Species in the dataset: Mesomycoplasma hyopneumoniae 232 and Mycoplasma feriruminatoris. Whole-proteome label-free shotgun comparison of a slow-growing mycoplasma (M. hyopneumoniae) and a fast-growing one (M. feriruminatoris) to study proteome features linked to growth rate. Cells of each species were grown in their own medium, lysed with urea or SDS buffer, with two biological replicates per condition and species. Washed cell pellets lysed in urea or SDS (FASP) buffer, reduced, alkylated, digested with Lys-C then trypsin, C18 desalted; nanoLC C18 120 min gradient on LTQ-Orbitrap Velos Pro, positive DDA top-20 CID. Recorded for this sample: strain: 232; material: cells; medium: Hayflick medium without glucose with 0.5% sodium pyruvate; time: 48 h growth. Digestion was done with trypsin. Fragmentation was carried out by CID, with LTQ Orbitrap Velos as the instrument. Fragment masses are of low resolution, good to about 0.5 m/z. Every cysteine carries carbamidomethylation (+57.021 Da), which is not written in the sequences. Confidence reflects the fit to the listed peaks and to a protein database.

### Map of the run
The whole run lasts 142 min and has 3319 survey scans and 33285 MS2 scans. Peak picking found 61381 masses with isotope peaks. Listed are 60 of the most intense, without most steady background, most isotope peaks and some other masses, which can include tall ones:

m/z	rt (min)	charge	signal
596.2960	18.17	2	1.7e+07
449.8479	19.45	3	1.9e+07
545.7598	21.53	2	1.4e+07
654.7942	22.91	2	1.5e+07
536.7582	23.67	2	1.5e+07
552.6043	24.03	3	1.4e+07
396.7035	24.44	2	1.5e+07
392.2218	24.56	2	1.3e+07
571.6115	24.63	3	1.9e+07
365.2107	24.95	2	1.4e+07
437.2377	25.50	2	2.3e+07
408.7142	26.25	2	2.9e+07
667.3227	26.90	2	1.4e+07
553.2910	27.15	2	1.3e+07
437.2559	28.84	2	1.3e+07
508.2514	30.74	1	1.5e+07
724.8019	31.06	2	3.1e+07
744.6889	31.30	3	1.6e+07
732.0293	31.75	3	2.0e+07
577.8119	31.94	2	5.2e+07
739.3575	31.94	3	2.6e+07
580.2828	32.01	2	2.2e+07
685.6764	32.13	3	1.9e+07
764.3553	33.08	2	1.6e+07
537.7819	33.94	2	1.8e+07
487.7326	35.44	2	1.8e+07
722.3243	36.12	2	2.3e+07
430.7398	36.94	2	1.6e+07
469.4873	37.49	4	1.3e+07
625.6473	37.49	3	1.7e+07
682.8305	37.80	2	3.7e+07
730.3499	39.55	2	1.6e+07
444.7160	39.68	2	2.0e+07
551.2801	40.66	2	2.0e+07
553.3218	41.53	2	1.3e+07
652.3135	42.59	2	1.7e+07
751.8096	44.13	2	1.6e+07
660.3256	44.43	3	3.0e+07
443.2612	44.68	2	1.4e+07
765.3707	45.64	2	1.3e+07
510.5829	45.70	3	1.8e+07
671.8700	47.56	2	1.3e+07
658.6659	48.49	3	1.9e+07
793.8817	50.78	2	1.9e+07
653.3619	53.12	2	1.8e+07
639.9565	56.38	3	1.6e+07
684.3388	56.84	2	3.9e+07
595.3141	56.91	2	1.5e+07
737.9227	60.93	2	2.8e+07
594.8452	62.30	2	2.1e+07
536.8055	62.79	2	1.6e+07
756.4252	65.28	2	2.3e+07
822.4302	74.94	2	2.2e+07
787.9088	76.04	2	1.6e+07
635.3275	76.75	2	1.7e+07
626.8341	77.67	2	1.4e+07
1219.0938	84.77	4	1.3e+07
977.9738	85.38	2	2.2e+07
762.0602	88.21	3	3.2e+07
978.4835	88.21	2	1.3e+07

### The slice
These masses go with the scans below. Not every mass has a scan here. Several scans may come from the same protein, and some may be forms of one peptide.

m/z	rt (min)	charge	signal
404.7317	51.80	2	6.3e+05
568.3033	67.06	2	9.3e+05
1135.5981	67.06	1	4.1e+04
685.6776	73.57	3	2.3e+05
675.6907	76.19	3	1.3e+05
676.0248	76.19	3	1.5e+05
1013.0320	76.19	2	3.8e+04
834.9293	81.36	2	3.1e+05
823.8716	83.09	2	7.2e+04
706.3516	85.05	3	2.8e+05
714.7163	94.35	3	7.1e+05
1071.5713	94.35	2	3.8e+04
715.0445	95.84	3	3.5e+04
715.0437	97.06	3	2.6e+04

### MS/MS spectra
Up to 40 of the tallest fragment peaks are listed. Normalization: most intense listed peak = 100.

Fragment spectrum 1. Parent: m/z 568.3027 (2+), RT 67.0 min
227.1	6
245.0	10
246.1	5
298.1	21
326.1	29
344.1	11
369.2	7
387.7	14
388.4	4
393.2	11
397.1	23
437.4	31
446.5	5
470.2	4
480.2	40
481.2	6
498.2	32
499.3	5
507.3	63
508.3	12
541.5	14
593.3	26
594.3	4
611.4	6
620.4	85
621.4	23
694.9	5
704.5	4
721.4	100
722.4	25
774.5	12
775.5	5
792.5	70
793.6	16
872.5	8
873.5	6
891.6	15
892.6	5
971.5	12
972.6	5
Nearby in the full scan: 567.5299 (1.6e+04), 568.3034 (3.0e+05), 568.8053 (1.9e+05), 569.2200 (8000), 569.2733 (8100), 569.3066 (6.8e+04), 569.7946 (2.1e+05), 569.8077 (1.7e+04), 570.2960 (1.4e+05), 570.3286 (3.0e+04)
Rank 1: EDVATLNFVK
Confidence: 99%
Peak annotations:
246.1 → y2
393.2 → y3
507.3 → y4
620.4 → y5
721.4 → y6
792.5 → y7
891.6 → y8
446.5 → y8^2+
245.0 → b2
344.1 → b3
704.5 → y6-17
774.5 → y7-18
437.4 → y8-18^2+
227.1 → b2-18
326.1 → b3-18
397.1 → b4-18
498.2 → b5-18
611.4 → b6-18
872.5 → b8-18
971.5 → b9-18
499.3 → b5-18 isotope
508.3 → y4 isotope
621.4 → y5 isotope
722.4 → y6 isotope
793.6 → y7 isotope
892.6 → y8 isotope

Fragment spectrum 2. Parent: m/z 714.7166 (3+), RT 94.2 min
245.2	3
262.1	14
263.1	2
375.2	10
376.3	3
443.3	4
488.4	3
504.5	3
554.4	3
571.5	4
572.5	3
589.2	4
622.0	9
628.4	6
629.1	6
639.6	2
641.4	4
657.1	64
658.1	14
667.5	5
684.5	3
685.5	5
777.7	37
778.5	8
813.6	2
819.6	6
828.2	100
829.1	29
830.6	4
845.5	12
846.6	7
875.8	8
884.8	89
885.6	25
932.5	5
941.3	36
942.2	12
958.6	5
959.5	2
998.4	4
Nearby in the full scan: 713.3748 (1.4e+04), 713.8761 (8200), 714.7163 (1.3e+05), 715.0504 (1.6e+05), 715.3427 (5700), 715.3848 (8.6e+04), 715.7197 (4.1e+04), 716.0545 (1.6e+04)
Rank 1: FNILTLQGPSLIGFHNNEK
Confidence: 99%
Peak annotations:
504.5 → y4
641.4 → y5
845.5 → y7
958.6 → y8
628.4 → y11^2+
657.1 → y12^2+
777.7 → y14^2+
828.2 → y15^2+
884.8 → y16^2+
941.3 → y17^2+
262.1 → b2
375.2 → b3
488.4 → b4
589.2 → b5
830.6 → b7
622.0 → y17-18^3+
245.2 → b2-17
684.5 → b6-18
685.5 → b6-17
813.6 → b7-17
376.3 → b3 isotope
846.6 → y7 isotope
959.5 → y8 isotope

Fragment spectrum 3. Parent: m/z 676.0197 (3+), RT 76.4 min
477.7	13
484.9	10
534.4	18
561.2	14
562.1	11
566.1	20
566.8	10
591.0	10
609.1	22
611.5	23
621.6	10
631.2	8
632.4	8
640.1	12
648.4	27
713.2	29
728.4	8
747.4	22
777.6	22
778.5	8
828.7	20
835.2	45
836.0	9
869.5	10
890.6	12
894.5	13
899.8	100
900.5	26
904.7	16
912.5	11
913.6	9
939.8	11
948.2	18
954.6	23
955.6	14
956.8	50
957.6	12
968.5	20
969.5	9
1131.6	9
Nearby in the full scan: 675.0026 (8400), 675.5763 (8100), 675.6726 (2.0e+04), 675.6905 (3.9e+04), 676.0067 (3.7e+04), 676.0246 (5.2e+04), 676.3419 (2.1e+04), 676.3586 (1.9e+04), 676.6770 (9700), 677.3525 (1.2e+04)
Rank 1: LN(+0.98)EDELMILPEPQKVEK
Confidence: 80%
Close rivals: LNEDELMILPEPQKVEK selected as M+1 [5%]
The 1 Da shift has two readings: isotope or deamidation.
Peak annotations for the leading candidate:
631.2 → y5
728.4 → y6
954.6 → y8
477.7 → y8^2+
534.4 → y9^2+
591.0 → y10^2+
713.2 → y12^2+
777.6 → y13^2+
835.2 → y14^2+
899.8 → y15^2+
956.8 → y16^2+
955.6 → y8 isotope

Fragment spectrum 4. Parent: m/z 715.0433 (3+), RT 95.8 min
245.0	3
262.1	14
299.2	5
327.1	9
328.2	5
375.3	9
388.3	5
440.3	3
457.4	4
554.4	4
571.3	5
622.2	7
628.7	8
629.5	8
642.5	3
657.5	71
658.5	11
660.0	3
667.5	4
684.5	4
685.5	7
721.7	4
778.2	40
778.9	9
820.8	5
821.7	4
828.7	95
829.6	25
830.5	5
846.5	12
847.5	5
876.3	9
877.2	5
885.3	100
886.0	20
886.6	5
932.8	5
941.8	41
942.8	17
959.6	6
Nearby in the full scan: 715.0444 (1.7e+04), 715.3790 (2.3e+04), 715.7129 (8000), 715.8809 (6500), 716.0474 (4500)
Rank 1: FNILTLQGPSLIGFHNN(+0.98)EK
Confidence: 45%
Close rivals: FNILTLQGPSLIGFHN(+0.98)NEK [45%]
The fragments leave the site open.
Peak annotations for the leading candidate:
642.5 → y5
846.5 → y7
959.6 → y8
657.5 → y12^2+
721.7 → y13^2+
778.2 → y14^2+
828.7 → y15^2+
885.3 → y16^2+
941.8 → y17^2+
262.1 → b2
375.3 → b3
876.3 → y16-18^2+
684.5 → b6-18
685.5 → b6-17
847.5 → y7 isotope

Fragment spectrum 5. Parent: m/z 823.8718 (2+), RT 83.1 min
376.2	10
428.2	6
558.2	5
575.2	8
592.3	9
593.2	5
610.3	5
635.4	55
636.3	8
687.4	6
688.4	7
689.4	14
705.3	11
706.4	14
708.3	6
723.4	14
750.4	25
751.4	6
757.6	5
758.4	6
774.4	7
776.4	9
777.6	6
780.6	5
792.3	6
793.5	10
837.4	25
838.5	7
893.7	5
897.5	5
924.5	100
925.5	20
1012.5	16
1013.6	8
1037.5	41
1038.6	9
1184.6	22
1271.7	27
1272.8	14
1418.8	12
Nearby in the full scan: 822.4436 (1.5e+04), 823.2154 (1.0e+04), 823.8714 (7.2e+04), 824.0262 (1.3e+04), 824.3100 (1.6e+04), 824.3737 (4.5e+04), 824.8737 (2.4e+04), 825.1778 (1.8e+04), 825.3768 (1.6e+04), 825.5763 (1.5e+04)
Rank 1: NNFSFLSSDPDFEK
Confidence: 99%
Peak annotations:
635.4 → y5
750.4 → y6
837.4 → y7
924.5 → y8
1037.5 → y9
1184.6 → y10
1271.7 → y11
1418.8 → y12
376.2 → b3
610.3 → b5
723.4 → b6
897.5 → b8
1012.5 → b9
592.3 → b5-18
705.3 → b6-18
706.4 → b6-17
792.3 → b7-18
793.5 → b7-17
751.4 → y6 isotope
838.5 → y7 isotope
925.5 → y8 isotope
1013.6 → b9 isotope
1038.6 → y9 isotope
1272.8 → y11 isotope

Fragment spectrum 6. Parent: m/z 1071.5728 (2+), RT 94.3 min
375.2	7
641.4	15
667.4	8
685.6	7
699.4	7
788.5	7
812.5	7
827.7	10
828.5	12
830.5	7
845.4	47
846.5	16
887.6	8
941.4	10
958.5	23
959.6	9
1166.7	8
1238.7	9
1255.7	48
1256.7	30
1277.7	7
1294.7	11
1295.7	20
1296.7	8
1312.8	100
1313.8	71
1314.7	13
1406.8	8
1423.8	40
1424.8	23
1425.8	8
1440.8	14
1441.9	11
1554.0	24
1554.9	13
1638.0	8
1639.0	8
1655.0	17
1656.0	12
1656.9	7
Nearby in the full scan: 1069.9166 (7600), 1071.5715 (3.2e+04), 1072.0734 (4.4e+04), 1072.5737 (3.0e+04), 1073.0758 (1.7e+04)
Same neutral mass as scan 2, at another charge and at about the same time. Recurring here: scan 2's b3, b7, y5, y7, y8 and y17^2+.
Rank 1: FNILTLQGPSLIGFHNNEK
Confidence: 99%
Peak annotations:
641.4 → y5
788.5 → y6
845.4 → y7
958.5 → y8
1255.7 → y11
1312.8 → y12
1440.8 → y13
1554.0 → y14
1655.0 → y15
941.4 → y17^2+
375.2 → b3
830.5 → b7
887.6 → b8
1639.0 → b15
1238.7 → y11-17
1294.7 → y12-18
1295.7 → y12-17
1423.8 → y13-17
1638.0 → y15-17
685.6 → b6-17
812.5 → b7-18
1166.7 → b11-18
846.5 → y7 isotope
959.6 → y8 isotope
1256.7 → y11 isotope
1296.7 → y12-17 isotope
1313.8 → y12 isotope
1424.8 → y13-17 isotope
1441.9 → y13 isotope
1554.9 → y14 isotope
1656.0 → y15 isotope

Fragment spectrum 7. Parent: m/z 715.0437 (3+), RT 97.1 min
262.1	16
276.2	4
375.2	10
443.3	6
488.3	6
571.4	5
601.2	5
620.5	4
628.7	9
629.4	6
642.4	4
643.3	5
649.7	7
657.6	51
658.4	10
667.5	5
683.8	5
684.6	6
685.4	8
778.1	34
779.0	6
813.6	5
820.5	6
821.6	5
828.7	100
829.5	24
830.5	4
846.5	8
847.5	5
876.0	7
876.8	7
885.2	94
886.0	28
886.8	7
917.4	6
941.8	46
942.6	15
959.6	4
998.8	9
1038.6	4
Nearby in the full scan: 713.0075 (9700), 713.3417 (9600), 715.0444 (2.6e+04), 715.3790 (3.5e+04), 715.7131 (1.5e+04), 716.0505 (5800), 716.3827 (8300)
Against scan 2, this peptide measures about 0.98 Da heavier. Shared peaks include scan 2's b2, b3, b4, y12^2+, y14^2+, y15^2+, y16^2+ and y17^2+.
Rank 1: FNILTLQGPSLIGFHNN(+0.98)EK
Confidence: 60%
Close rivals: FNILTLQGPSLIGFHN(+0.98)NEK [35%]
The fragments leave the site open.
Peak annotations for the leading candidate:
276.2 → y2
642.4 → y5
846.5 → y7
959.6 → y8
657.6 → y12^2+
778.1 → y14^2+
828.7 → y15^2+
885.2 → y16^2+
941.8 → y17^2+
262.1 → b2
375.2 → b3
488.3 → b4
685.4 → b6-17
998.8 → y18^2+ or b18^2+
847.5 → y7 isotope

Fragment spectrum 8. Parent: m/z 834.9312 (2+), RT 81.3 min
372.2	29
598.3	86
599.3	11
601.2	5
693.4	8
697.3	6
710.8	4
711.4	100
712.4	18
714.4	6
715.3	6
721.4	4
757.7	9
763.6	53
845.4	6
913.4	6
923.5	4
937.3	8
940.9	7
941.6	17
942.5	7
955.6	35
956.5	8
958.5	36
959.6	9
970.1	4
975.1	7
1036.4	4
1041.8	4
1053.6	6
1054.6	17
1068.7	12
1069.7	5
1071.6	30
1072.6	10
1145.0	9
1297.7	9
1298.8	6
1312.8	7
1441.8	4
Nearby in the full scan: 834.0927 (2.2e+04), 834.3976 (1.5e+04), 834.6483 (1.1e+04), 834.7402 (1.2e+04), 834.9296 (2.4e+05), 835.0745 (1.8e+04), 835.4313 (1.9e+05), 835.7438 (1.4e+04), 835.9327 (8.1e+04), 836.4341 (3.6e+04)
Rank 1: LNEDELMILPEPQK
Confidence: 99%
Peak annotations:
372.2 → y3
598.3 → y5
711.4 → y6
955.6 → y8
1068.7 → y9
1312.8 → y11
1441.8 → y12
721.4 → y12^2+
601.2 → b5
714.4 → b6
845.4 → b7
958.5 → b8
1071.6 → b9
1297.7 → b11
693.4 → y6-18
697.3 → b6-17
941.6 → b8-17
1053.6 → b9-18
1054.6 → b9-17
599.3 → y5 isotope
712.4 → y6 isotope
942.5 → b8-17 isotope
956.5 → y8 isotope
959.6 → b8 isotope
1069.7 → y9 isotope
1072.6 → b9 isotope
1298.8 → b11 isotope

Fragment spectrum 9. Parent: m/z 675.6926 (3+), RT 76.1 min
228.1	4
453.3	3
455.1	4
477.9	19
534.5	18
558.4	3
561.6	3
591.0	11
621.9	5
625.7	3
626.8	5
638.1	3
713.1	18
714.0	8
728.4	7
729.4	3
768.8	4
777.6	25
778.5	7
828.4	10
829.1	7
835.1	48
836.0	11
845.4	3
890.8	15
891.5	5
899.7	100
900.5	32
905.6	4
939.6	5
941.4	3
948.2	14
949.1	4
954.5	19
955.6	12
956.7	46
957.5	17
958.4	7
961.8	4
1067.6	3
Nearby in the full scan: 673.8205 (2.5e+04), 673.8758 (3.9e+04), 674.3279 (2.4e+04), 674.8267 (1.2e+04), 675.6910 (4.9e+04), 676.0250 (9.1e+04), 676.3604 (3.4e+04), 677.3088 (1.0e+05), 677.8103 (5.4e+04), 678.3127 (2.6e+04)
Against scan 8, this peptide measures about 356.21 Da heavier. The peaks in common include scan 8's b7. Moved by the same mass, divided by the ion's charge: that scan's y3 to 728.4 (y6 here), y5 to 954.5 (y8 here), y6 to 1067.6 (y9 here), y12^2+ to 899.7 (y15^2+ here).
Rank 1: LNEDELMILPEPQKVEK
Confidence: 99%
Peak annotations:
728.4 → y6
954.5 → y8
477.9 → y8^2+
1067.6 → y9
534.5 → y9^2+
591.0 → y10^2+
713.1 → y12^2+
777.6 → y13^2+
835.1 → y14^2+
899.7 → y15^2+
956.7 → y16^2+
638.1 → y16^3+
228.1 → b2
845.4 → b7
455.1 → b4-17
828.4 → b7-17
941.4 → b8-17
890.8 → y15-18^2+ or y15-17^2+
729.4 → y6 isotope
955.6 → y8 isotope

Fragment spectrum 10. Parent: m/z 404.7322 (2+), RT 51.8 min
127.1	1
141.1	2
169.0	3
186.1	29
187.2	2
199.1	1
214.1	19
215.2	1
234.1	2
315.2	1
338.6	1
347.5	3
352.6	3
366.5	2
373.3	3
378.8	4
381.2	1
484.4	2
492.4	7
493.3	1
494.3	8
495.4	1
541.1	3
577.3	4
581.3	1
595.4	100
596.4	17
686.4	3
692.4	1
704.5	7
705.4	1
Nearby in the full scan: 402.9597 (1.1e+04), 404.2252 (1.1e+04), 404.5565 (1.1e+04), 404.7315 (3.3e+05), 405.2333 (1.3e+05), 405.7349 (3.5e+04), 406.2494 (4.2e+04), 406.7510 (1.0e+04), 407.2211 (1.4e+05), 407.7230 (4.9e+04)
Rank 1: NVTLFSK
Confidence: 99%
Peak annotations:
234.1 → y2
381.2 → y3
494.3 → y4
595.4 → y5
214.1 → b2
315.2 → b3
577.3 → y5-18
186.1 → a2
495.4 → y4 isotope
596.4 → y5 isotope

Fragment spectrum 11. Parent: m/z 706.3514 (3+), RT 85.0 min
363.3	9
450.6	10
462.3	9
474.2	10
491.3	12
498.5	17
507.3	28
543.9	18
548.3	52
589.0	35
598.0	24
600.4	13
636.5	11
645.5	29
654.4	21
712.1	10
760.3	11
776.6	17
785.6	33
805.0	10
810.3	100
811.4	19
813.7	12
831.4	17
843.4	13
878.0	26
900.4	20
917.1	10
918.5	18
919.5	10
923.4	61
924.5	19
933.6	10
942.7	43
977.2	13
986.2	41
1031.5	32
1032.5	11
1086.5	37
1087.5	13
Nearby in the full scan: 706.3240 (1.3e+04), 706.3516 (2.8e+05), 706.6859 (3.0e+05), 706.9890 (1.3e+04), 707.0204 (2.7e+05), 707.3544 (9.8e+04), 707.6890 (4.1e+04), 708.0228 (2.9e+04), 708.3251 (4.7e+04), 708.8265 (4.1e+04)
Rank 1: KQTSSDLASLYLDFGQESK
Confidence: 99%
Peak annotations:
363.3 → y3
491.3 → y4
548.3 → y5
810.3 → y7
923.4 → y8
462.3 → y8^2+
1086.5 → y9
543.9 → y9^2+
600.4 → y10^2+
760.3 → b7
831.4 → b8
918.5 → b9
1031.5 → b10
598.0 → b11^2+
654.4 → b12^2+
712.1 → b13^2+
785.6 → b14^2+
878.0 → b16^2+
942.7 → b17^2+
986.2 → b18^2+
474.2 → y4-17
900.4 → b9-18
507.3 → b10-18^2+
589.0 → b11-18^2+
645.5 → b12-18^2+
776.6 → b14-18^2+
805.0 → b15-18^2+
933.6 → b17-18^2+
811.4 → y7 isotope
919.5 → b9 isotope
924.5 → y8 isotope
1032.5 → b10 isotope
1087.5 → y9 isotope

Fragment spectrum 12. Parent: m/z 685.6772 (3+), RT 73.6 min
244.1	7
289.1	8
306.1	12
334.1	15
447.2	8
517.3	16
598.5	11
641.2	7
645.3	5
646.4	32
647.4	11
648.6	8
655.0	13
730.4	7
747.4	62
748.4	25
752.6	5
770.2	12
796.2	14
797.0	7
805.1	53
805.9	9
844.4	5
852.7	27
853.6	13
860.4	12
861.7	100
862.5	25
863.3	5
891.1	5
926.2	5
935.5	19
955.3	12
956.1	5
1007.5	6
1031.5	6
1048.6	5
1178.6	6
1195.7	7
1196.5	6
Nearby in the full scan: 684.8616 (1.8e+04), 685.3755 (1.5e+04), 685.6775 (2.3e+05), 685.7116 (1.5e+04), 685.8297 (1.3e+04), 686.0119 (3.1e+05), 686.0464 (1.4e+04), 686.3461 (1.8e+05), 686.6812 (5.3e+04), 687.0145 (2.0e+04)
Rank 1: WFISQKEEFLTENQQK
Confidence: 99%
Peak annotations:
517.3 → y4
646.4 → y5
747.4 → y6
860.4 → y7
1007.5 → y8
805.1 → y13^2+
861.7 → y14^2+
334.1 → b2
447.2 → b3
1048.6 → b8
1195.7 → b9
598.5 → b9^2+
655.0 → b10^2+
770.2 → b12^2+
891.1 → b14^2+
955.3 → b15^2+
730.4 → y6-17
752.6 → y12-18^2+
645.3 → b5-17
1031.5 → b8-17
1178.6 → b9-17
306.1 → a2
647.4 → y5 isotope
748.4 → y6 isotope
1196.5 → b9 isotope

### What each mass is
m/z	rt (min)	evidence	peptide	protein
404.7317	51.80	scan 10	NVTLFSK	mhp377
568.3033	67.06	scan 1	EDVATLNFVK	mhp377
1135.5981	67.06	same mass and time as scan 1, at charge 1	EDVATLNFVK	mhp377
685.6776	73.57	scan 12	WFISQKEEFLTENQQK	mhp377
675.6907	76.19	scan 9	LNEDELMILPEPQKVEK	mhp377
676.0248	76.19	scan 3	LN(+0.98)EDELMILPEPQKVEK (uncertain)	mhp377
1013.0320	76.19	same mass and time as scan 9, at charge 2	LNEDELMILPEPQKVEK	mhp377
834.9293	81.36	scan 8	LNEDELMILPEPQK	mhp377
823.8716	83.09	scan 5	NNFSFLSSDPDFEK	mhp377
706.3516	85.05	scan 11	KQTSSDLASLYLDFGQESK	mhp377
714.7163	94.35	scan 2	FNILTLQGPSLIGFHNNEK	mhp377
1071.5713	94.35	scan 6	FNILTLQGPSLIGFHNNEK	mhp377
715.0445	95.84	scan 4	FNILTLQGPSLIGFHNN(+0.98)EK (site uncertain)	mhp377
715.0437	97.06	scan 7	FNILTLQGPSLIGFHNN(+0.98)EK (site uncertain)	mhp377

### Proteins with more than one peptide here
- Scans 1, 2, 3, 4, 5, 6, 7, 8, 9, 10, 11 and 12: 8 peptides of Lipoprotein (mhp377, Q600S7, Mesomycoplasma hyopneumoniae). These scans cover residues 490-503, 509-527, 536-542, 547-563 and 567-611 of its 737 residues.